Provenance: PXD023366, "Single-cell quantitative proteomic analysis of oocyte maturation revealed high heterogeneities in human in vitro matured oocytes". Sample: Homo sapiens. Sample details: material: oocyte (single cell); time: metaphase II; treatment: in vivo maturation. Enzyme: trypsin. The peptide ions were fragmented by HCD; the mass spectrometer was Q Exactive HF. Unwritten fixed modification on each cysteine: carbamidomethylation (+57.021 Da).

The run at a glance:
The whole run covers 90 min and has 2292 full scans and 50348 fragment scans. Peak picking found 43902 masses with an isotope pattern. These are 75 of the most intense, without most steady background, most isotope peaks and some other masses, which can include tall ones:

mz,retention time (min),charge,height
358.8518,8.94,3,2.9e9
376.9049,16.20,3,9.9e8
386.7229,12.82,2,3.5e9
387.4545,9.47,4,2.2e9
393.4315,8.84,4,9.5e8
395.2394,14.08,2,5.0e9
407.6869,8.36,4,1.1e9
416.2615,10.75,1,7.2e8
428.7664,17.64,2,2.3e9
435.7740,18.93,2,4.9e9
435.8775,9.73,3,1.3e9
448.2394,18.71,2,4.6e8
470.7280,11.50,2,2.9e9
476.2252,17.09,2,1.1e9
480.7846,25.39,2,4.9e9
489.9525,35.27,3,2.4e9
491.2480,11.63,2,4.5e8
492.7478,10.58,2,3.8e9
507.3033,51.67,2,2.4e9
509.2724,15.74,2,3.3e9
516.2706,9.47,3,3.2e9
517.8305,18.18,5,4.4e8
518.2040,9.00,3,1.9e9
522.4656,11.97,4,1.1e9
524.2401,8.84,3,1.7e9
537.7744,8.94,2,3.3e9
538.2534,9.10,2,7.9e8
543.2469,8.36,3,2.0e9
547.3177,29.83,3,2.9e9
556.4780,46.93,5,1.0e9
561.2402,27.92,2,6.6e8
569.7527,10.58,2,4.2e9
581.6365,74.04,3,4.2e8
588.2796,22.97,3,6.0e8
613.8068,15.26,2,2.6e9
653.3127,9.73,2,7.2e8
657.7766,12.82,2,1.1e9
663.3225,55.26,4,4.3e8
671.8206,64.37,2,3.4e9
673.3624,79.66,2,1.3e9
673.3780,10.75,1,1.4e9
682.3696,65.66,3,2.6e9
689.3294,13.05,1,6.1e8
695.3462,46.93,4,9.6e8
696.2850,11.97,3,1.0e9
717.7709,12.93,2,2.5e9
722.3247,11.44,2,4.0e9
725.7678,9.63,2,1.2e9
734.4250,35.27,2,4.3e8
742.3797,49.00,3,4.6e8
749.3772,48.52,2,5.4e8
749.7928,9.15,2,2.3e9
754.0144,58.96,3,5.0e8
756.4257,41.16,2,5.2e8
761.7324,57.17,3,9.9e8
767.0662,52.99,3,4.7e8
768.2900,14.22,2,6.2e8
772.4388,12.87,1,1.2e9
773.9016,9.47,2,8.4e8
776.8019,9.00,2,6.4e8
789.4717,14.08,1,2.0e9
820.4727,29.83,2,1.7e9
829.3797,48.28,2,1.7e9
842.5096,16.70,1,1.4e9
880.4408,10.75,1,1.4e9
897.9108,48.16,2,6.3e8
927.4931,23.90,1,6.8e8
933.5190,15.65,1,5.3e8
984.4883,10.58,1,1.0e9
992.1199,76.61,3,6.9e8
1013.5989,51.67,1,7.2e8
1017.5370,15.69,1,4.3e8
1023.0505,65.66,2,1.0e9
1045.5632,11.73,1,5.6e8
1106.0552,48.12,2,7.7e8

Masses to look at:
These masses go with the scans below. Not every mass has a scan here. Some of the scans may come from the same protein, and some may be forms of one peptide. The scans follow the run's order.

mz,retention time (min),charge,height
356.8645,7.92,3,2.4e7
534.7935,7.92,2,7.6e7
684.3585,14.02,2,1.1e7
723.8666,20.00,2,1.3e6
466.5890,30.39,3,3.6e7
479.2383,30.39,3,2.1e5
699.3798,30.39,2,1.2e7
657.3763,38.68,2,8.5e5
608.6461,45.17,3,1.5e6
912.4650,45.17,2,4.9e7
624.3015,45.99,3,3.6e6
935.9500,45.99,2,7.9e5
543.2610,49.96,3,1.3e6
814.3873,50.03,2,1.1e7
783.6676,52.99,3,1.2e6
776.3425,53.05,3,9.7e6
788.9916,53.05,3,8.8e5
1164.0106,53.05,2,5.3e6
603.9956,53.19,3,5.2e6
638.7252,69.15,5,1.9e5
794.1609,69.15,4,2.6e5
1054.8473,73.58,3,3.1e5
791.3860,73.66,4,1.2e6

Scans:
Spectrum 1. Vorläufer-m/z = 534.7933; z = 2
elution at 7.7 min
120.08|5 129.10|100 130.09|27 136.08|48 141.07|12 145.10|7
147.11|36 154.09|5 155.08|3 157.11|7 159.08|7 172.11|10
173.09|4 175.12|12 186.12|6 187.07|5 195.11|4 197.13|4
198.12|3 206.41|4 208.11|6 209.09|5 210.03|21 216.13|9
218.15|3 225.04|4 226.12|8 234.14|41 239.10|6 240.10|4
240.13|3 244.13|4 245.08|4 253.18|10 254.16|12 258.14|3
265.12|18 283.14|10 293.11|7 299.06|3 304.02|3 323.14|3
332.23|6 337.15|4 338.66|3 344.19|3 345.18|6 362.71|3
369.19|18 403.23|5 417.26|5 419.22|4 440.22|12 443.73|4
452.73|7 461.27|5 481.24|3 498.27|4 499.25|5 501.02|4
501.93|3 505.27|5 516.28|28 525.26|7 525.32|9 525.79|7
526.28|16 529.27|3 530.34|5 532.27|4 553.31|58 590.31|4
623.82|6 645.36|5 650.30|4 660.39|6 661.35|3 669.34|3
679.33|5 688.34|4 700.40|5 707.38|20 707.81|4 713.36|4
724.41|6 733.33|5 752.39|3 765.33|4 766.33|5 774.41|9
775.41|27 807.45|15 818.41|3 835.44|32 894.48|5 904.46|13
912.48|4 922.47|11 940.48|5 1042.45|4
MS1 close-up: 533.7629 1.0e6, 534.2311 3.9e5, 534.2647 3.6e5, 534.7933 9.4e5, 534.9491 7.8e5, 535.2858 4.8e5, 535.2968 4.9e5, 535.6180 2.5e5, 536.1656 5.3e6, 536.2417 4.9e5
What each peak is:
m/z 147.11: y1 +K
m/z 234.14: y2 +S
m/z 419.22: y4 +GQ
m/z 516.28: y5 +P
m/z 700.40: y7 +AL
m/z 912.48: y9 +PD
m/z 254.16: b2 +RP
m/z 369.19: b3 +D
m/z 440.22: b4 +A
m/z 553.31: b5 +L
m/z 707.38: b7 +PG
m/z 835.44: b8 +Q
m/z 922.47: b9 +S
m/z 129.10: y1-H2O
m/z 130.09: y1-NH3
m/z 216.13: y2-H2O
m/z 344.19: y3-H2O
m/z 345.18: y3-NH3
m/z 498.27: y5-H2O
m/z 499.25: y5-NH3
m/z 818.41: b8-NH3
m/z 904.46: b9-H2O
m/z 452.73: b9-H2O²⁺
m/z 525.32: a5
m/z 807.45: a8
m/z 894.48: a9
m/z 525.79: p-H2O²⁺
m/z 526.28: p-NH3²⁺
m/z 283.14: int(PGQ)
Top hit: RPDALPGQSK [0.99]
Protein: Transducin-like enhancer protein 6 (TLE6, Q9H808)

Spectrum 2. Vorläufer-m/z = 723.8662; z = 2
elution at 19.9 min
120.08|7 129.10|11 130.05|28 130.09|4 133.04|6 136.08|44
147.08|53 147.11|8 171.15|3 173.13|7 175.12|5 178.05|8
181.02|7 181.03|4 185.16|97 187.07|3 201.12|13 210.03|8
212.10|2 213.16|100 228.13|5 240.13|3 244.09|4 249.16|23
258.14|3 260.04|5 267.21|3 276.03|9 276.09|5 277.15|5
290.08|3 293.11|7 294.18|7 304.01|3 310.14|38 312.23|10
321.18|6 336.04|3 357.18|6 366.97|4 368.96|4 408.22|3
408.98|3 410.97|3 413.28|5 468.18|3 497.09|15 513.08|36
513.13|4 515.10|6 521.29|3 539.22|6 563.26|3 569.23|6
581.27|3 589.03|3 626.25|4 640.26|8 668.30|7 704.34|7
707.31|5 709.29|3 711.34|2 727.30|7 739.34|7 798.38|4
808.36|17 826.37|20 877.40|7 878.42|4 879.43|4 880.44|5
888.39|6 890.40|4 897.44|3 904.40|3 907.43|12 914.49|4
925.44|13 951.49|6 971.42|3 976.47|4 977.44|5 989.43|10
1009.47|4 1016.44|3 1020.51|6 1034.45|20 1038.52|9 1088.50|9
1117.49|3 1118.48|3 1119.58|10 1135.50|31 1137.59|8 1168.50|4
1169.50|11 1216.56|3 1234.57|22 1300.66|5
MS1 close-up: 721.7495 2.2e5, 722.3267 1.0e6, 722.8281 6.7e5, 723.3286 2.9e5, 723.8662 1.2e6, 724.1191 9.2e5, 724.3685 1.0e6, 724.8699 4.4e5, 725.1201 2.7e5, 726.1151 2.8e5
What each peak is:
m/z 147.08: y1 +Q
m/z 310.14: y2 +Y
m/z 704.34: y6
m/z 890.40: y8 +GE
m/z 977.44: y9 +S
m/z 1034.45: y10 +G
m/z 1135.50: y11 +T
m/z 1234.57: y12 +V
m/z 213.16: b2 +LV
m/z 312.23: b3 +V
m/z 413.28: b4 +T
m/z 951.49: b10
m/z 1038.52: b11 +S
m/z 1137.59: b12 +V
m/z 1300.66: b13 +Y
m/z 130.05: y1-NH3
m/z 293.11: y2-NH3
m/z 1016.44: y10-H2O
m/z 1117.49: y11-H2O
m/z 1118.48: y11-NH3
m/z 1216.56: y12-H2O
m/z 1020.51: b11-H2O
m/z 1119.58: b12-H2O
m/z 185.16: a2
m/z 173.13: int(VT-CO)
m/z 187.07: int(GE)
m/z 201.12: int(VT)
m/z 240.13: int(VTG-H2O)
m/z 258.14: int(VTG)
m/z 136.08: imm(Y)
Top hit: LVVTGSGEHASVYQ [0.99]
Protein: Transducin-like enhancer protein 6 (TLE6, Q9H808)

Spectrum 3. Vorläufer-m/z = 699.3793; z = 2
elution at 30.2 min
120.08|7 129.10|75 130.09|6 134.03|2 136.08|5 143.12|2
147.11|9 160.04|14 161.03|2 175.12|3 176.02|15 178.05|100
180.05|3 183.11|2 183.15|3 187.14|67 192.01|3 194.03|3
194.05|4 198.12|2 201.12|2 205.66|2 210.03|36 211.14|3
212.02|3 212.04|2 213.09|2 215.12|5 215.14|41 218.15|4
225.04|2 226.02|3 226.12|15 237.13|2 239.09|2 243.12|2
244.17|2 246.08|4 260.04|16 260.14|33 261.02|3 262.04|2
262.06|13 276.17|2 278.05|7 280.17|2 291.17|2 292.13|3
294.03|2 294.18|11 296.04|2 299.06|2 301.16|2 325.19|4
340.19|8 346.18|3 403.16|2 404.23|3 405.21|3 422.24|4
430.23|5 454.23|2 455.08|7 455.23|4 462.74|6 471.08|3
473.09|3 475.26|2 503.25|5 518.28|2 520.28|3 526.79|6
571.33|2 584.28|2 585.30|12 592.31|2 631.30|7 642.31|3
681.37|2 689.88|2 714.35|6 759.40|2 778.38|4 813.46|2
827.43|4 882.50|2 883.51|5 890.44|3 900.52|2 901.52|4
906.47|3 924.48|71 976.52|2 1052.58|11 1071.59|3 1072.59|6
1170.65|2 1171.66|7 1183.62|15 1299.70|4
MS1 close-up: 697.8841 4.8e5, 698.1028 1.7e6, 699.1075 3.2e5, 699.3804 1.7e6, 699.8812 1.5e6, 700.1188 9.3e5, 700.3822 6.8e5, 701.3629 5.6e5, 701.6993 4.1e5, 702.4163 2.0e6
What each peak is:
m/z 147.11: y1 +K
m/z 294.18: y2 +F
m/z 422.24: y3 +Q
m/z 585.30: y4 +Y
m/z 714.35: y5 +E
m/z 827.43: y6 +L
m/z 924.48: y7 +P
m/z 462.74: y7²⁺
m/z 1052.58: y8 +K
m/z 526.79: y8²⁺
m/z 1183.62: y9 +M
m/z 592.31: y9²⁺
m/z 215.14: b2 +TI
m/z 346.18: b3 +M
m/z 571.33: b5 +KP
m/z 813.46: b7 +LE
m/z 976.52: b8 +Y
m/z 129.10: y1-H2O
m/z 130.09: y1-NH3
m/z 276.17: y2-H2O
m/z 404.23: y3-H2O
m/z 405.21: y3-NH3
m/z 906.47: y7-H2O
m/z 454.23: y7-NH3²⁺
m/z 518.28: y8-NH3²⁺
m/z 187.14: a2
m/z 340.19: int(PLE)
m/z 503.25: int(PLEY)
m/z 631.30: int(PLEYQ)
m/z 778.38: int(PLEYQF)
m/z 120.08: imm(F)
m/z 136.08: imm(Y)
Top hit: TIMKPLEYQFK [0.99]
Protein: Transducin-like enhancer protein 6 (TLE6, Q9H808)

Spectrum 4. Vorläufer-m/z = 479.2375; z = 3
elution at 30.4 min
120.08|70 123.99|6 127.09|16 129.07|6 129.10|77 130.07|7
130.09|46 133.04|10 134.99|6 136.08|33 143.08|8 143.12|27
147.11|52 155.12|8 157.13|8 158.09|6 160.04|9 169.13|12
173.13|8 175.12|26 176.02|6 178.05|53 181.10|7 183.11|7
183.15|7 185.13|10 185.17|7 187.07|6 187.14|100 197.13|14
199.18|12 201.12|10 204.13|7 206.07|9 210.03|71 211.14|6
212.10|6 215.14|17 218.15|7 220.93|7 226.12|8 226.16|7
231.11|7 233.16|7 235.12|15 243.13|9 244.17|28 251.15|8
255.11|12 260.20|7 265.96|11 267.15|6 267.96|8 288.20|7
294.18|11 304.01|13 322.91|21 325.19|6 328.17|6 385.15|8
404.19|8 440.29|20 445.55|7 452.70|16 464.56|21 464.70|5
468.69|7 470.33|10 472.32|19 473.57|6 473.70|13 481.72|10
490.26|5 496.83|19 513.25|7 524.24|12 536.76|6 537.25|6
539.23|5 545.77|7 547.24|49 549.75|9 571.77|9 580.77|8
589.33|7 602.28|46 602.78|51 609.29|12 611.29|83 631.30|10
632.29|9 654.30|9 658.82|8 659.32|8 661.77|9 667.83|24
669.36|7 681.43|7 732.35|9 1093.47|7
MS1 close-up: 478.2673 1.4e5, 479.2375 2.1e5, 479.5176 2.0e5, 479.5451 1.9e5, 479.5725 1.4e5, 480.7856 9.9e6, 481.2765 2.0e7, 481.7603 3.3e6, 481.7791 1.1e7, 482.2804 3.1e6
Against scan 3, the neutral mass is about 37.95 Da heavier. Shared peaks include scan 3's b2, y1 and y2. Moved by the same mass, divided by the ion's charge: that scan's y7²⁺ to 481.72, y8²⁺ to 545.77, y9²⁺ to 611.29.
What each peak is:
m/z 147.11: y1 +K
m/z 294.18: y2 +F
m/z 481.72: y7²⁺
m/z 545.77: y8²⁺ +K
m/z 611.29: y9²⁺ +M
m/z 667.83: y10²⁺ +I
m/z 445.55: y10³⁺
m/z 215.14: b2 +TI
m/z 571.77: b9²⁺
m/z 129.10: y1-H2O
m/z 130.09: y1-NH3
m/z 536.76: y8-H2O²⁺
m/z 537.25: y8-NH3²⁺
m/z 602.28: y9-H2O²⁺
m/z 602.78: y9-NH3²⁺
m/z 658.82: y10-H2O²⁺
m/z 659.32: y10-NH3²⁺
m/z 197.13: b2-H2O
m/z 328.17: b3-H2O
m/z 187.14: a2
m/z 120.08: imm(F)
m/z 136.08: imm(Y)
Top hit: TIMKPLEYQFK + a calcium ion in place of two protons (+37.947 Da) (site open) [0.90]
Protein: Transducin-like enhancer protein 6 (TLE6, Q9H808)

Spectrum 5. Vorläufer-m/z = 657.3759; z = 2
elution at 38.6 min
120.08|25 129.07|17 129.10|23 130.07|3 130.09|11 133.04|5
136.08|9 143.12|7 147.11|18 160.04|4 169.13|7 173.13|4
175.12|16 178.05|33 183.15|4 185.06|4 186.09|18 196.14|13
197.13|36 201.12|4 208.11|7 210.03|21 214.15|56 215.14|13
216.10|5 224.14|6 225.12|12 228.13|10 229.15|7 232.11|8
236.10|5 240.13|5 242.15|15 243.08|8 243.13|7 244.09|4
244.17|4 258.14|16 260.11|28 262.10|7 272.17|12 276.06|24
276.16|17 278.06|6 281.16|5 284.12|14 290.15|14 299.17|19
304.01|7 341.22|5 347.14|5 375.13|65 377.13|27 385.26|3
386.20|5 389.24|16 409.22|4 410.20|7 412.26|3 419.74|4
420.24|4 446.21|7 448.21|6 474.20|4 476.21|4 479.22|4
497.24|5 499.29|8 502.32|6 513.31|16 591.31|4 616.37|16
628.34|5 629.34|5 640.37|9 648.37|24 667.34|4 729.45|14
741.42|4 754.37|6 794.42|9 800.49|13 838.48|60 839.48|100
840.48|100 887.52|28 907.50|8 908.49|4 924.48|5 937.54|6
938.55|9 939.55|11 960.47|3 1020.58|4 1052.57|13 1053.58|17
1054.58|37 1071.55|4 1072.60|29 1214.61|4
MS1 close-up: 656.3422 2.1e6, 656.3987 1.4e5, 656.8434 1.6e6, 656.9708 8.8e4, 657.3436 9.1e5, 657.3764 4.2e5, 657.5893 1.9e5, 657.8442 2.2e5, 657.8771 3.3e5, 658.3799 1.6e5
What each peak is:
m/z 147.11: y1 +K
m/z 276.16: y2 +E
m/z 389.24: y3 +I
m/z 502.32: y4 +I
m/z 616.37: y5 +N
m/z 729.45: y6 +L
m/z 800.49: y7 +A
m/z 887.52: y8 +S
m/z 1072.60: y10 +GQ
m/z 242.15: b2 +QI
m/z 299.17: b3 +G
m/z 129.10: y1-H2O
m/z 130.09: y1-NH3
m/z 258.14: y2-H2O
m/z 499.29: y9-H2O²⁺
m/z 1054.58: y10-H2O
m/z 224.14: b2-H2O
m/z 225.12: b2-NH3
m/z 281.16: b3-H2O
m/z 409.22: b4-H2O
m/z 410.20: b4-NH3
m/z 497.24: b5-NH3
m/z 794.42: b8-H2O
m/z 907.50: b9-H2O
m/z 1020.58: b10-H2O
m/z 214.15: a2
m/z 648.37: p-H2O²⁺
m/z 341.22: int(LNI)
m/z 386.20: int(IGQS)
m/z 412.26: int(ALNI)
Top hit: QIGQSALNIIEK [0.99]
Protein: Importin subunit alpha-8 (KPNA7, A9QM74)
Further peaks fit a co-eluting peptide: VCDVPLDQLPR (2+), giving y1 175.12, b2 260.11, y2 272.17, b3 375.13, y3 385.26, b4 474.20, y4 513.31, y5 628.34, y6 741.42, y7 838.48, y8 937.54, y9 1052.57

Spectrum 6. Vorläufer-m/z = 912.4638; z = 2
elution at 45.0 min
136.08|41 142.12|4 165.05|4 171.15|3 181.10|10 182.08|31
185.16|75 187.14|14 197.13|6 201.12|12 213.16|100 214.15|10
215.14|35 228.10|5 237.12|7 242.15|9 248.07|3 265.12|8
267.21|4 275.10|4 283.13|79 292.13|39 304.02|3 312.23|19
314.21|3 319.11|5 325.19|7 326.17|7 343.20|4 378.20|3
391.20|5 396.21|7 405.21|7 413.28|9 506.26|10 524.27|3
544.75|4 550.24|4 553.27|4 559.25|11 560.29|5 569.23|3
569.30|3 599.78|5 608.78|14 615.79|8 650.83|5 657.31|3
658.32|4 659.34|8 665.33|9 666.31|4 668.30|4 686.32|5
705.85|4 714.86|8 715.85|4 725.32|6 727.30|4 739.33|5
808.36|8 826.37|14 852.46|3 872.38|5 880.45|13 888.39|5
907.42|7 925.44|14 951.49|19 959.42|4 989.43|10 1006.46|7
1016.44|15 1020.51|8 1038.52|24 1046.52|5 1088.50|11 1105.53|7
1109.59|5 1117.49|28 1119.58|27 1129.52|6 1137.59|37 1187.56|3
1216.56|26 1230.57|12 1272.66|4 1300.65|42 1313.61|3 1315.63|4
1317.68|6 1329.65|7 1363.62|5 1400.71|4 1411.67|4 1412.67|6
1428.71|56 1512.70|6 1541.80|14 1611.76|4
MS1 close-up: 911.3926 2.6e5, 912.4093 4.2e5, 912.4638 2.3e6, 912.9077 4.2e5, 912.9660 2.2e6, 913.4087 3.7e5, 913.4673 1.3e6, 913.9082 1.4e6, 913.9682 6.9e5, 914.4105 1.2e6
Against scan 2, the neutral mass is about 377.20 Da heavier. Shared peaks include that scan's b2, b3, b4, b10, b11, b12 and b13. Shifted by that mass: scan 2's y1 to 524.27 (y4 here), y11 to 1512.70 (y14 here), y12 to 1611.76 (y15 here).
What each peak is:
m/z 182.08: y1 +Y
m/z 283.13: y2 +T
m/z 396.21: y3 +I
m/z 524.27: y4 +Q
m/z 1512.70: y14
m/z 1611.76: y15 +V
m/z 213.16: b2 +LV
m/z 312.23: b3 +V
m/z 413.28: b4 +T
m/z 880.45: b9
m/z 951.49: b10 +A
m/z 1038.52: b11 +S
m/z 1137.59: b12 +V
m/z 569.30: b12²⁺
m/z 1300.65: b13 +Y
m/z 650.83: b13²⁺
m/z 1428.71: b14 +Q
m/z 714.86: b14²⁺
m/z 1541.80: b15 +I
m/z 265.12: y2-H2O
m/z 378.20: y3-H2O
m/z 506.26: y4-H2O
m/z 1020.51: b11-H2O
m/z 1119.58: b12-H2O
m/z 560.29: b12-H2O²⁺
m/z 705.85: b14-H2O²⁺
m/z 185.16: a2
m/z 852.46: a9
m/z 1109.59: a12
m/z 1272.66: a13
m/z 1400.71: a14
m/z 187.14: int(IT-CO)
m/z 197.13: int(IT-H2O)
m/z 201.12: int(VT)
m/z 214.15: int(QI-CO)
m/z 215.14: int(IT)
m/z 242.15: int(QI)
m/z 292.13: int(YQ)
m/z 325.19: int(QIT-H2O)
m/z 343.20: int(QIT)
m/z 391.20: int(VYQ)
m/z 405.21: int(YQI)
m/z 136.08: imm(Y)
Top hit: LVVTGSGEHASVYQITY [0.99]
Protein: Transducin-like enhancer protein 6 (TLE6, Q9H808)

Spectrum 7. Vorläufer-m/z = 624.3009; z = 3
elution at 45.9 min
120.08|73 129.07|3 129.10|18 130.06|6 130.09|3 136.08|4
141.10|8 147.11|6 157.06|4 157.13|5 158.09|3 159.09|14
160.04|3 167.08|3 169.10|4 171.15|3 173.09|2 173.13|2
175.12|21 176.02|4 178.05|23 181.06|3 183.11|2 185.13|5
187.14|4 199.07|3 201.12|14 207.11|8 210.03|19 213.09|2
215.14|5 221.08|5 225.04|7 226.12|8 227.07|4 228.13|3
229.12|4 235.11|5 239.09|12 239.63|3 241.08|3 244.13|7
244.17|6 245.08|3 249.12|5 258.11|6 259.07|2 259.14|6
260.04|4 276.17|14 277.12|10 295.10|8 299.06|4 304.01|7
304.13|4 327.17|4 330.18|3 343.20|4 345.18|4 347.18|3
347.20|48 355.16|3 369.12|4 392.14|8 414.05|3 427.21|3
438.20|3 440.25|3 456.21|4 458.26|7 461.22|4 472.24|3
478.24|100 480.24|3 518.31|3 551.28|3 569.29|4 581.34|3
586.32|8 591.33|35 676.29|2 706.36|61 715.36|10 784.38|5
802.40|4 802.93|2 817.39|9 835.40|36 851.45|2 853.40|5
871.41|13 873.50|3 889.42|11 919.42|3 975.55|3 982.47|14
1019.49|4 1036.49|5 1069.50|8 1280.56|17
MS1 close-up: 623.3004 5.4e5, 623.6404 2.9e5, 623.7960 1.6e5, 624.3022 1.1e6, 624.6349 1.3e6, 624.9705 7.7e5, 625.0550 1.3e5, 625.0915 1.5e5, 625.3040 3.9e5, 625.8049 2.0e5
What each peak is:
m/z 175.12: y1 +R
m/z 276.17: y2 +T
m/z 347.20: y3 +A
m/z 478.24: y4 +M
m/z 239.63: y4²⁺
m/z 591.33: y5 +I
m/z 706.36: y6 +D
m/z 835.40: y7 +E
m/z 982.47: y8 +F
m/z 1069.50: y9 +S
m/z 244.13: b2 +DK
m/z 345.18: b3 +T
m/z 173.09: b3²⁺
m/z 458.26: b4 +L
m/z 586.32: b5 +Q
m/z 715.36: b6 +E
m/z 802.40: b7 +S
m/z 889.42: b8 +S
m/z 1036.49: b9 +F
m/z 1280.56: b11 +ED
m/z 158.09: y1-NH3
m/z 259.14: y2-NH3
m/z 330.18: y3-NH3
m/z 461.22: y4-NH3
m/z 817.39: y7-H2O
m/z 226.12: b2-H2O
m/z 327.17: b3-H2O
m/z 440.25: b4-H2O
m/z 569.29: b5-NH3
m/z 784.38: b7-H2O
m/z 871.41: b8-H2O
m/z 187.14: int(TL-CO)
m/z 201.12: int(DI-CO)
m/z 207.11: int(SF-CO)
m/z 215.14: int(TL)
m/z 227.07: int(ED-H2O)
m/z 229.12: int(DI)
m/z 235.11: int(SF)
m/z 245.08: int(ED)
m/z 249.12: int(FE-CO)
m/z 258.11: int(QE)
m/z 277.12: int(FE)
m/z 304.13: int(MAT)
m/z 343.20: int(TLQ)
m/z 392.14: int(FED)
m/z 472.24: int(TLQE)
m/z 120.08: imm(F)
Top hit: DKTLQESSFEDIMATR [0.98]
Protein: Transducin-like enhancer protein 6 (TLE6, Q9H808)

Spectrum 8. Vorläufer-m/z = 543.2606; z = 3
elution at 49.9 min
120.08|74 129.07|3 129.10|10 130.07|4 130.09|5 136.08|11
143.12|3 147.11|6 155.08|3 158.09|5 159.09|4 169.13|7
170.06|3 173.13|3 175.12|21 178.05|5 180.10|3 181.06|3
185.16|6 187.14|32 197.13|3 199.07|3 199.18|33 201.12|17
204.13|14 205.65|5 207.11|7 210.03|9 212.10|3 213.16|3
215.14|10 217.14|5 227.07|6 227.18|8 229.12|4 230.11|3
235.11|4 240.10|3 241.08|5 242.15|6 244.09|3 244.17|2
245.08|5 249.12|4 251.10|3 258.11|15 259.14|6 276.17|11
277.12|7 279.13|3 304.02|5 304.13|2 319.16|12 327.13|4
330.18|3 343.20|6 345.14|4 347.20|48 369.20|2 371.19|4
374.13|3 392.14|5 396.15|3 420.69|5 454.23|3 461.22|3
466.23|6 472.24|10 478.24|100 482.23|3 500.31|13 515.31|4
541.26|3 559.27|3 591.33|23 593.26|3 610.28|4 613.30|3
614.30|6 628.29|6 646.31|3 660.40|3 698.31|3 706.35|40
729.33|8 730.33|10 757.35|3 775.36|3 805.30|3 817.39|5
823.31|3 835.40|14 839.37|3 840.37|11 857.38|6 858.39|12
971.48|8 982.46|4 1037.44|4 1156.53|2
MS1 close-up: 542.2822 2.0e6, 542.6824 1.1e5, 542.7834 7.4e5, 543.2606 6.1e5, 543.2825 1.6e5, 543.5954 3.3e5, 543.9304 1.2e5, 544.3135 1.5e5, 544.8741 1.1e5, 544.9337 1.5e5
Against scan 7, this peptide measures about 243.12 Da lighter. The peaks in common include that scan's y1, y2, y3, y4, y5, y6, y7 and y8. Moved by the same mass: that scan's b4 to 215.14 (b2 here), b5 to 343.20 (b3 here), b6 to 472.24 (b4 here), b7 to 559.27 (b5 here), b8 to 646.31 (b6 here).
What each peak is:
m/z 175.12: y1 +R
m/z 276.17: y2 +T
m/z 347.20: y3 +A
m/z 478.24: y4 +M
m/z 591.33: y5 +I
m/z 706.35: y6 +D
m/z 835.40: y7 +E
m/z 982.46: y8 +F
m/z 1156.53: y10 +SS
m/z 215.14: b2 +TL
m/z 343.20: b3 +Q
m/z 472.24: b4 +E
m/z 559.27: b5 +S
m/z 646.31: b6 +S
m/z 1037.44: b9 +FED
m/z 158.09: y1-NH3
m/z 259.14: y2-NH3
m/z 330.18: y3-NH3
m/z 461.22: y4-NH3
m/z 817.39: y7-H2O
m/z 698.31: y12-H2O²⁺
m/z 197.13: b2-H2O
m/z 454.23: b4-H2O
m/z 541.26: b5-H2O
m/z 628.29: b6-H2O
m/z 775.36: b7-H2O
m/z 187.14: a2
m/z 201.12: int(DI-CO)
m/z 207.11: int(SF-CO)
m/z 227.07: int(ED-H2O)
m/z 229.12: int(DI)
m/z 230.11: int(QE-CO)
m/z 235.11: int(SF)
m/z 240.10: int(QE-H2O)
m/z 242.15: int(LQ)
m/z 245.08: int(ED)
m/z 249.12: int(FE-CO)
m/z 258.11: int(QE)
m/z 277.12: int(FE)
m/z 304.13: int(MAT)
m/z 327.13: int(QES-H2O)
m/z 345.14: int(QES)
m/z 371.19: int(LQE)
m/z 120.08: imm(F)
Top hit: TLQESSFEDIMATR [0.99]
Protein: Transducin-like enhancer protein 6 (TLE6, Q9H808)

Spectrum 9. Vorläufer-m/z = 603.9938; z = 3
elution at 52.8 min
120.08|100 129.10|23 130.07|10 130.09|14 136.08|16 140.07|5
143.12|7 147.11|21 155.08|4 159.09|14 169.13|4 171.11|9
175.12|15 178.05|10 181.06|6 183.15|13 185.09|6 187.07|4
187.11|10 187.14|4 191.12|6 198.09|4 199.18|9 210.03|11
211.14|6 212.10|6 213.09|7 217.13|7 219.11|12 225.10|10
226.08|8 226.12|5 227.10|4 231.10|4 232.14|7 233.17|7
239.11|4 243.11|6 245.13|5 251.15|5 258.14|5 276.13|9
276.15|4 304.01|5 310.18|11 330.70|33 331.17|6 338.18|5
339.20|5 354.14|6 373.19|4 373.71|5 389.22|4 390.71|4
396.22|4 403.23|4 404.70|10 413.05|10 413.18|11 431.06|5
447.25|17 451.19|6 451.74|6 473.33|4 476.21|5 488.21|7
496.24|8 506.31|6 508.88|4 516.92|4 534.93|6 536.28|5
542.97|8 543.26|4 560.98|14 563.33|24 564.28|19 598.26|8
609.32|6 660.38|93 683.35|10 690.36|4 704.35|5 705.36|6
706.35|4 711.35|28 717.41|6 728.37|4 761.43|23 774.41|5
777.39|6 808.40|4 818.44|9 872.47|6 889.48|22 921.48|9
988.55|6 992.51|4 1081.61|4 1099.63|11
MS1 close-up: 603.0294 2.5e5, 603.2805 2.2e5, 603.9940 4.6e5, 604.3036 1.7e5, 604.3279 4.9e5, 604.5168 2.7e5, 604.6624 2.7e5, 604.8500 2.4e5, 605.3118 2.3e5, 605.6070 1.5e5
What each peak is:
m/z 175.12: y1 +R
m/z 506.31: y4 +AFL
m/z 563.33: y5 +G
m/z 660.38: y6 +P
m/z 330.70: y6²⁺
m/z 761.43: y7 +T
m/z 889.48: y8 +Q
m/z 1099.63: y10 +PI
m/z 245.13: b2 +FP
m/z 598.26: b5 +ESH
m/z 711.35: b6 +L
m/z 808.40: b7 +P
m/z 404.70: b7²⁺
m/z 921.48: b8 +I
m/z 872.47: y8-NH3
m/z 1081.61: y10-H2O
m/z 774.41: y14-H2O²⁺
m/z 217.13: a2
m/z 683.35: a6
m/z 155.08: int(PG)
m/z 183.15: int(LP-CO)
m/z 191.12: int(AF-CO)
m/z 211.14: int(LP)
m/z 219.11: int(AF)
m/z 225.10: int(SH)
m/z 226.12: int(PGA)
m/z 227.10: int(PE)
m/z 251.15: int(HL)
m/z 276.13: int(GAF)
m/z 338.18: int(SHL)
m/z 339.20: int(PIQ)
m/z 354.14: int(ESH)
m/z 373.19: int(PGAF)
m/z 389.22: int(GAFL)
m/z 451.19: int(PESH)
m/z 564.28: int(PESHL)
m/z 120.08: imm(F)
Top hit: FPESHLPIQTPGAFLR [0.99]
Protein: Transducin-like enhancer protein 6 (TLE6, Q9H808)

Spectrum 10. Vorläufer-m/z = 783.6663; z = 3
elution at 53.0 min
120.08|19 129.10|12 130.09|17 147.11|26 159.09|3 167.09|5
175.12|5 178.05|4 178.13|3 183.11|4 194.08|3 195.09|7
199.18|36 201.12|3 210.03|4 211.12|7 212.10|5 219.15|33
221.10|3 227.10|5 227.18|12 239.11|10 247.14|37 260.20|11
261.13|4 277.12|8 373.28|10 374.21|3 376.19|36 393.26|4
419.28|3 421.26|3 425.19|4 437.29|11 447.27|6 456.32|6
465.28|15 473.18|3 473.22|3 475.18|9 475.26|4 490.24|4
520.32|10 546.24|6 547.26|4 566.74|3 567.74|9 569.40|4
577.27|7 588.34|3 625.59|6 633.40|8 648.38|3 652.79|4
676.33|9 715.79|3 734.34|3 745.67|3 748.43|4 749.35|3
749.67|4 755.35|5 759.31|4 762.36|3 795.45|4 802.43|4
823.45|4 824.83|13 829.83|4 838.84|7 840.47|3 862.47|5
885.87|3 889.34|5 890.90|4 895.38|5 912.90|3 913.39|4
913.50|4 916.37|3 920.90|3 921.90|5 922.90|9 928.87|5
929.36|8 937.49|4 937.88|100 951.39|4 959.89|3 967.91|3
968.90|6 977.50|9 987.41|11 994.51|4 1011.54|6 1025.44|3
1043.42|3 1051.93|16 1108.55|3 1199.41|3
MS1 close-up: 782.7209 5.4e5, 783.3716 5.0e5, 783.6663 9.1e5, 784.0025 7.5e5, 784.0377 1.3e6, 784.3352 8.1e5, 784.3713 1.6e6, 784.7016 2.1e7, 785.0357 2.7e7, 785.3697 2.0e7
What each peak is:
m/z 175.12: y1 +R
m/z 490.24: y4 +SNN
m/z 577.27: y5 +S
m/z 676.33: y6 +V
m/z 715.79: y12²⁺
m/z 759.31: y13²⁺ +S
m/z 824.83: y14²⁺ +M
m/z 889.34: y15²⁺ +E
m/z 937.88: y16²⁺ +P
m/z 987.41: y17²⁺ +V
m/z 1051.93: y18²⁺ +E
m/z 247.14: b2 +VF
m/z 376.19: b3 +E
m/z 475.26: b4 +V
m/z 473.22: y4-NH3
m/z 928.87: y16-H2O²⁺
m/z 929.36: y16-NH3²⁺
m/z 1043.42: y18-NH3²⁺
m/z 219.15: a2
m/z 183.11: int(VT-H2O)
m/z 201.12: int(VT)
m/z 227.10: int(PE)
m/z 277.12: int(FE)
m/z 120.08: imm(F)
Top hit: VFEVPEMSPVTCCDVSSNNR plus a sodium ion in place of a proton (+21.982 Da), site not determined [0.90]
Protein: Transducin-like enhancer protein 6 (TLE6, Q9H808)

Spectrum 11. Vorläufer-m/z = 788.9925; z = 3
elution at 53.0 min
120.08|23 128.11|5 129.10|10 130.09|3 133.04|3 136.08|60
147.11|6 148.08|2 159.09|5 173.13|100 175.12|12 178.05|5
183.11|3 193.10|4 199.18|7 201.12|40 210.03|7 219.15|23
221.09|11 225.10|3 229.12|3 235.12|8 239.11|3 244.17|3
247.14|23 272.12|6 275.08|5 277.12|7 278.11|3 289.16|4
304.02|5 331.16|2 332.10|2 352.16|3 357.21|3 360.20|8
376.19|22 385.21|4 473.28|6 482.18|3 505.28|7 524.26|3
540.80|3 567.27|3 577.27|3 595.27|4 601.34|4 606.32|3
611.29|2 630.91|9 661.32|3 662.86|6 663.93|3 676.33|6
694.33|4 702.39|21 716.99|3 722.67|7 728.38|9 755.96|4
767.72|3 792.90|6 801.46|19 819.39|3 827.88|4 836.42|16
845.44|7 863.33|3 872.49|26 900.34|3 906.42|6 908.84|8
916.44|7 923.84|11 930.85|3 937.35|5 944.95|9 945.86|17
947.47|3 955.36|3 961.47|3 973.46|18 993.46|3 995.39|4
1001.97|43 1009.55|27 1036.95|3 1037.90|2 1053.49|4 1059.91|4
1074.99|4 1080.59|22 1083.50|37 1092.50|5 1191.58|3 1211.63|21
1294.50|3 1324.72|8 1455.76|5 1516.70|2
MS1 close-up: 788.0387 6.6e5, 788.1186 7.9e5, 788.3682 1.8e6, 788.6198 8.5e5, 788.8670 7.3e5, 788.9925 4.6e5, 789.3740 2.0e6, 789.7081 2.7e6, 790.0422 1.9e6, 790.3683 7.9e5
What each peak is:
m/z 175.12: y1 +R
m/z 289.16: y2 +N
m/z 577.27: y5 +SSN
m/z 676.33: y6 +V
m/z 945.86: y16²⁺
m/z 995.39: y17²⁺ +V
m/z 663.93: y17³⁺
m/z 1059.91: y18²⁺ +E
m/z 755.96: y19³⁺ +F
m/z 247.14: b2 +VF
m/z 376.19: b3 +E
m/z 937.35: y16-NH3²⁺
m/z 219.15: a2
m/z 120.08: imm(F)
m/z 133.04: imm(C(cam))
Top hit: VFEVPEMSPVTCCDVSSNNR, carrying a calcium ion in place of two protons (+37.947 Da) at an undetermined site [0.40]
Protein: Transducin-like enhancer protein 6 (TLE6, Q9H808), if the peptide is right

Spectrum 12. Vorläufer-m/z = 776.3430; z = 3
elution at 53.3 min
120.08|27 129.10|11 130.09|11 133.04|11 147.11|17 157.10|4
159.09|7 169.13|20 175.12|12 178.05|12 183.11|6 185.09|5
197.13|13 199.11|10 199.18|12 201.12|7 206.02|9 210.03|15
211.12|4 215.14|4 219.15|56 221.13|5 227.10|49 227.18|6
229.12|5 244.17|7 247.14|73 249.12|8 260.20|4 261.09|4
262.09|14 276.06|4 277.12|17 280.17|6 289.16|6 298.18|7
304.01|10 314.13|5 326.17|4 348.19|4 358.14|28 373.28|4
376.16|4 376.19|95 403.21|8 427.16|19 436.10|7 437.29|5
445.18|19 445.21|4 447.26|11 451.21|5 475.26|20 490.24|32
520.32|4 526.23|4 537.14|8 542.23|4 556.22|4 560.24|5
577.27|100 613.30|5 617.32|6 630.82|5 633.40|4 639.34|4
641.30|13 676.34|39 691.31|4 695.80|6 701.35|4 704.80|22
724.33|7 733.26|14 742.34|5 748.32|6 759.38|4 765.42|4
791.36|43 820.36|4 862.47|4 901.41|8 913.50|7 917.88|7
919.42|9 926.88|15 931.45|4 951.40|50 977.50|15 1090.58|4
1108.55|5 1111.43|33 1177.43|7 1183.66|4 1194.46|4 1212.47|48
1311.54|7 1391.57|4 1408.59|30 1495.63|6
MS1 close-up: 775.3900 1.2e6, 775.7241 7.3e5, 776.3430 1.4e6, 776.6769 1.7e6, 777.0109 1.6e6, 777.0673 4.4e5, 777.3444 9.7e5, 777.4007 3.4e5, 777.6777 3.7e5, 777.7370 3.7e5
Compared with scan 10, the neutral mass is about 21.97 Da lighter. Recurring here: that scan's b2, b3, b4, y1, y4, y5 and y6. Shifted by that mass, divided by the ion's charge: scan 10's y12²⁺ to 704.80, y13²⁺ to 748.32, y16²⁺ to 926.88.
What each peak is:
m/z 175.12: y1 +R
m/z 289.16: y2 +N
m/z 403.21: y3 +N
m/z 490.24: y4 +S
m/z 577.27: y5 +S
m/z 676.34: y6 +V
m/z 791.36: y7 +D
m/z 951.40: y8 +C
m/z 1111.43: y9 +C
m/z 556.22: y9²⁺
m/z 1212.47: y10 +T
m/z 1311.54: y11 +V
m/z 1408.59: y12 +P
m/z 704.80: y12²⁺
m/z 1495.63: y13 +S
m/z 748.32: y13²⁺
m/z 926.88: y16²⁺ +PEM
m/z 247.14: b2 +VF
m/z 376.19: b3 +E
m/z 475.26: b4 +V
m/z 701.35: b6 +PE
m/z 919.42: b8 +MS
m/z 560.24: y5-NH3
m/z 1194.46: y10-H2O
m/z 1391.57: y12-NH3
m/z 695.80: y12-H2O²⁺
m/z 917.88: y16-H2O²⁺
m/z 901.41: b8-H2O
m/z 219.15: a2
m/z 348.19: a3
m/z 447.26: a4
m/z 157.10: int(SP-CO)
m/z 169.13: int(VP-CO)
m/z 183.11: int(VT-H2O)
m/z 185.09: int(SP)
m/z 197.13: int(VP)
m/z 199.11: int(PE-CO)
m/z 201.12: int(VT)
m/z 227.10: int(PE)
m/z 229.12: int(EV)
m/z 249.12: int(FE-CO)
m/z 261.09: int(EM)
m/z 262.09: int(TC)
m/z 276.06: int(CD)
m/z 277.12: int(FE)
m/z 280.17: int(PVT-H2O)
m/z 298.18: int(PVT)
m/z 326.17: int(EVP)
m/z 358.14: int(PEM)
m/z 436.10: int(CCD)
m/z 445.18: int(PEMS)
m/z 537.14: int(TCCD)
m/z 542.23: int(PEMSP)
m/z 641.30: int(PEMSPV)
m/z 733.26: int(PVTCCD)
m/z 120.08: imm(F)
m/z 133.04: imm(C(cam))
Top hit: VFEVPEMSPVTCCDVSSNNR [0.99]
Protein: Transducin-like enhancer protein 6 (TLE6, Q9H808)

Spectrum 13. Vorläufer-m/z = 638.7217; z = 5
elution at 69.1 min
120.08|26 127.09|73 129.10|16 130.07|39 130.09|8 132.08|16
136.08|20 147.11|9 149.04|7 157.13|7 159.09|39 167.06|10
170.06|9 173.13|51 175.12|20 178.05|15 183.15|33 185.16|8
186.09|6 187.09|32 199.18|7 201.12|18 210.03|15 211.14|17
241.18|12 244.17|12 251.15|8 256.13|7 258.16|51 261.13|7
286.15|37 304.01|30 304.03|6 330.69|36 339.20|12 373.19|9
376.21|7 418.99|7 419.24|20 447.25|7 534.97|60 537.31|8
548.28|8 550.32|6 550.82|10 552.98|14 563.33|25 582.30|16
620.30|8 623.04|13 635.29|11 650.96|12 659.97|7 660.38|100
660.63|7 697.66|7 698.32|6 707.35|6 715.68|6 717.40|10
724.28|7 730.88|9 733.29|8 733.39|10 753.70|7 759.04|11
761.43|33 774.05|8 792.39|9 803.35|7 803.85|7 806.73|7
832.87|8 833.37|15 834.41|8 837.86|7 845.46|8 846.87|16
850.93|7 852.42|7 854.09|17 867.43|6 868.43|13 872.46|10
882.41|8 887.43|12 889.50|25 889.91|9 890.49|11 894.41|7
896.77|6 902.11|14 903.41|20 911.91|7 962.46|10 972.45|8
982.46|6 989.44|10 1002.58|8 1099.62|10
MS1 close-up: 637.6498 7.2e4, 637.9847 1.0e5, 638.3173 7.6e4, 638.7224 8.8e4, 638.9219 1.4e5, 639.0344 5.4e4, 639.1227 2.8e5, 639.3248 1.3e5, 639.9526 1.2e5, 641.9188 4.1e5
Relative to scan 9, the neutral mass is about 1379.61 Da heavier. Recurring here: scan 9's y1, y5, y6, y6²⁺, y7, y8 and y10.
What each peak is:
m/z 175.12: y1 +R
m/z 563.33: y5
m/z 660.38: y6 +P
m/z 330.69: y6²⁺
m/z 761.43: y7 +T
m/z 889.50: y8 +Q
m/z 1002.58: y9 +I
m/z 1099.62: y10 +P
m/z 550.32: y10²⁺
m/z 850.93: y15²⁺
m/z 806.73: y21³⁺
m/z 868.43: y23³⁺ +GQ
m/z 902.11: y24³⁺ +T
m/z 286.15: b2 +VW
m/z 373.19: b3 +S
m/z 989.44: b17²⁺
m/z 659.97: b17³⁺
m/z 697.66: b18³⁺ +L
m/z 872.46: y8-NH3
m/z 911.91: b16-H2O²⁺
m/z 258.16: a2
m/z 256.13: int(TPG)
m/z 339.20: int(PIQ)
m/z 120.08: imm(F)
m/z 159.09: imm(W)
Top hit: VWSLTGQVAEDRFPESHLPIQTPGAFLR with a calcium ion in place of two protons (+37.947 Da); the site is not settled [0.90]
Protein: Transducin-like enhancer protein 6 (TLE6, Q9H808)

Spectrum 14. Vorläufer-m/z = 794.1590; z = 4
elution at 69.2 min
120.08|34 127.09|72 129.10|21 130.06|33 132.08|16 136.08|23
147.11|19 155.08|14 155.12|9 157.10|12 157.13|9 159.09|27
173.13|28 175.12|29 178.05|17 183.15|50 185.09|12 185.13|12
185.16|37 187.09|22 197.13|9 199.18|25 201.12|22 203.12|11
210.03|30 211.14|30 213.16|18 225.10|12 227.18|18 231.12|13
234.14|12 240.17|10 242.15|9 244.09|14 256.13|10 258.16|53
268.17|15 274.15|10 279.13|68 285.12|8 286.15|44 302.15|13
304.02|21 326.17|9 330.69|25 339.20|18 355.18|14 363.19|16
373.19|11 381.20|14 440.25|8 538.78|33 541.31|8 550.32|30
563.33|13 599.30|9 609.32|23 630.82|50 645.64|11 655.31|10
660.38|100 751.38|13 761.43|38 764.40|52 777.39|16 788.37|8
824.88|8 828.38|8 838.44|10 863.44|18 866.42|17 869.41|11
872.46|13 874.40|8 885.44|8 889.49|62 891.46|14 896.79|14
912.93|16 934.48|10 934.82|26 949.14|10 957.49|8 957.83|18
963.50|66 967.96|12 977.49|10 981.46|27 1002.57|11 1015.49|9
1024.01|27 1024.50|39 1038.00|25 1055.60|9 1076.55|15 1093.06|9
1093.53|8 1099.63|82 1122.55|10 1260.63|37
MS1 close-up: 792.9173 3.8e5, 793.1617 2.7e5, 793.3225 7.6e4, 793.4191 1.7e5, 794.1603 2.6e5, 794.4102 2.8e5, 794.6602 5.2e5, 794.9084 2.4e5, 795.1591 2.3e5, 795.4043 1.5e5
Compared with scan 13, this peptide measures about 15.97 Da lighter. Recurring here: that scan's y5, y6, y6²⁺, y7, y8, y9, y10 and y10²⁺. Shifted by that mass, divided by the ion's charge: that scan's b17²⁺ to 981.46, y24³⁺ to 896.79.
What each peak is:
m/z 175.12: y1 +R
m/z 563.33: y5
m/z 660.38: y6 +P
m/z 330.69: y6²⁺
m/z 761.43: y7 +T
m/z 889.49: y8 +Q
m/z 1002.57: y9 +I
m/z 1099.63: y10 +P
m/z 550.32: y10²⁺
m/z 896.79: y24³⁺
m/z 934.48: y25³⁺ +L
m/z 963.50: y26³⁺ +S
m/z 286.15: b2 +VW
m/z 373.19: b3 +S
m/z 1093.53: b10
m/z 869.41: b15²⁺
m/z 912.93: b16²⁺ +S
m/z 981.46: b17²⁺ +H
m/z 1038.00: b18²⁺ +L
m/z 872.46: y8-NH3
m/z 541.31: y10-H2O²⁺
m/z 355.18: b3-H2O
m/z 258.16: a2
m/z 256.13: int(TPG)
m/z 339.20: int(PIQ)
m/z 440.25: int(PIQT)
m/z 120.08: imm(F)
m/z 159.09: imm(W)
m/z 934.82: y25³⁺+i
Top hit: VWSLTGQVAEDRFPESHLPIQTPGAFLR with a sodium ion in place of a proton (+21.982 Da); the site is not settled [0.90]
Protein: Transducin-like enhancer protein 6 (TLE6, Q9H808)

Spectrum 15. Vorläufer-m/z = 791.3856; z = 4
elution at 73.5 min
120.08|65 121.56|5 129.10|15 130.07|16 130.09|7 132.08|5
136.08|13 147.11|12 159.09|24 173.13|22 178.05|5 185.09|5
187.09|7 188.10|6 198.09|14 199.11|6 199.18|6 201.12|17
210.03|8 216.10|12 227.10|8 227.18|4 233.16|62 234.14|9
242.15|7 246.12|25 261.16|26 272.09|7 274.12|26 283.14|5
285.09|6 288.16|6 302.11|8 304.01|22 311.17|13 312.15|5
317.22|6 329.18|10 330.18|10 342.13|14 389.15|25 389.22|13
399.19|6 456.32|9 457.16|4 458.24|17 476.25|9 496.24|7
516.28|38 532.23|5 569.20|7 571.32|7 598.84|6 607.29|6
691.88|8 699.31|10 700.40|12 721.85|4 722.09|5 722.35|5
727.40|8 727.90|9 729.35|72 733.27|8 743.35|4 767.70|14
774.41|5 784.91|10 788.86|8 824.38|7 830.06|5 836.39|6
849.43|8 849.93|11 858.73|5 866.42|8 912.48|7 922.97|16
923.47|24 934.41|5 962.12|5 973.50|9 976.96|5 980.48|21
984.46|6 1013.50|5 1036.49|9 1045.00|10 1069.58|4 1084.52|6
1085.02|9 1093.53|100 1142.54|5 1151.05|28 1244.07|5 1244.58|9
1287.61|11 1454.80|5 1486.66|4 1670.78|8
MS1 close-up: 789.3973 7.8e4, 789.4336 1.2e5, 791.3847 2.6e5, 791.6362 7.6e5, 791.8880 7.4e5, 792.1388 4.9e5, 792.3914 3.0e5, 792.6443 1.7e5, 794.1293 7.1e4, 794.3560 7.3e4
Compared with scan 1, the neutral mass is about 2093.94 Da heavier. The peaks in common include that scan's y1, y2, y5, y7 and y9.
What each peak is:
m/z 147.11: y1 +K
m/z 234.14: y2 +S
m/z 516.28: y5 +PGQ
m/z 700.40: y7 +AL
m/z 912.48: y9 +PD
m/z 598.84: y11²⁺ +KR
m/z 691.88: y12²⁺ +W
m/z 727.40: y13²⁺ +A
m/z 784.91: y14²⁺ +D
m/z 849.43: y15²⁺ +E
m/z 922.97: y16²⁺ +F
m/z 980.48: y17²⁺ +D
m/z 1045.00: y18²⁺ +E
m/z 1093.53: y19²⁺ +P
m/z 729.35: y19³⁺
m/z 1151.05: y20²⁺ +D
m/z 767.70: y20³⁺
m/z 1244.07: y21²⁺ +W
m/z 1287.61: y22²⁺ +S
m/z 858.73: y22³⁺
m/z 261.16: b2 +FL
m/z 389.22: b3 +Q
m/z 476.25: b4 +S
m/z 129.10: y1-H2O
m/z 130.09: y1-NH3
m/z 1036.49: y18-NH3²⁺
m/z 1084.52: y19-H2O²⁺
m/z 1085.02: y19-NH3²⁺
m/z 1142.54: y20-NH3²⁺
m/z 458.24: b4-H2O
m/z 571.32: b5-H2O
m/z 233.16: a2
m/z 173.13: int(SI-CO)
m/z 188.10: int(QS-CO)
m/z 198.09: int(QS-H2O)
m/z 199.11: int(PE-CO)
m/z 201.12: int(SI)
m/z 216.10: int(QS)
m/z 227.10: int(PE)
m/z 242.15: int(LQ)
m/z 246.12: int(SW-CO)
m/z 274.12: int(SW)
m/z 283.14: int(PGQ)
m/z 288.16: int(SIS)
m/z 302.11: int(WD)
m/z 311.17: int(LQS-H2O)
m/z 329.18: int(LQS)
m/z 342.13: int(DPE)
m/z 389.15: int(SWD)
m/z 457.16: int(DPED)
m/z 733.27: int(PEDFED)
m/z 120.08: imm(F)
m/z 159.09: imm(W)
m/z 727.90: y13²⁺+i
m/z 849.93: y15²⁺+i
m/z 923.47: y16²⁺+i
m/z 1244.58: y21²⁺+i
Top hit: FLQSISWDPEDFEDAWKRPDALPGQSK [0.99]
Protein: Transducin-like enhancer protein 6 (TLE6, Q9H808)

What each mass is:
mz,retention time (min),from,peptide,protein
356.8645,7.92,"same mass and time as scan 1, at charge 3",RPDALPGQSK,TLE6
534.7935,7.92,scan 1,RPDALPGQSK,TLE6
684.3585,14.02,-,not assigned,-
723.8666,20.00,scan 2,LVVTGSGEHASVYQ,TLE6
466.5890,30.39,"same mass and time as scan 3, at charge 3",TIMKPLEYQFK,TLE6
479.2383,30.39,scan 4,"TIMKPLEYQFK and a calcium ion in place of two protons (+37.947 Da), position not fixed by the fragments",TLE6
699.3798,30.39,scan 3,TIMKPLEYQFK,TLE6
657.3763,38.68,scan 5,QIGQSALNIIEK,KPNA7
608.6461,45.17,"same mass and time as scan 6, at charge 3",LVVTGSGEHASVYQITY,TLE6
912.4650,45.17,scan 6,LVVTGSGEHASVYQITY,TLE6
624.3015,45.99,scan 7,DKTLQESSFEDIMATR,TLE6
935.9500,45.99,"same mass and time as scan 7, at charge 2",DKTLQESSFEDIMATR,TLE6
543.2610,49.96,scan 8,TLQESSFEDIMATR,TLE6
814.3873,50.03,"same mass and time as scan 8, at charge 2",TLQESSFEDIMATR,TLE6
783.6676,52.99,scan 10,"VFEVPEMSPVTCCDVSSNNR plus a sodium ion in place of a proton (+21.982 Da), site not determined",TLE6
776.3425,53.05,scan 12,VFEVPEMSPVTCCDVSSNNR,TLE6
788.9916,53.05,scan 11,"VFEVPEMSPVTCCDVSSNNR plus a calcium ion in place of two protons (+37.947 Da), site not determined (only a guess)","TLE6, if the peptide is right"
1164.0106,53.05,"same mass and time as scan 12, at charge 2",VFEVPEMSPVTCCDVSSNNR,TLE6
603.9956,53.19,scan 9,FPESHLPIQTPGAFLR,TLE6
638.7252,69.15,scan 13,VWSLTGQVAEDRFPESHLPIQTPGAFLR + a calcium ion in place of two protons (+37.947 Da) (site open),TLE6
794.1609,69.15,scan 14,VWSLTGQVAEDRFPESHLPIQTPGAFLR + a sodium ion in place of a proton (+21.982 Da) (site open),TLE6
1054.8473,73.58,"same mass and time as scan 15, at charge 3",FLQSISWDPEDFEDAWKRPDALPGQSK,TLE6
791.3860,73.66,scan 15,FLQSISWDPEDFEDAWKRPDALPGQSK,TLE6

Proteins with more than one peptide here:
- Scans 1, 2, 3, 4, 6, 7, 8, 9, 10, 12, 13, 14 and 15: 10 peptides of Transducin-like enhancer protein 6 (TLE6, Q9H808). These scans cover residues 112-127, 243-269, 311-338, 450-460 and 536-572 of its 572 residues. Scan 11 may belong here too.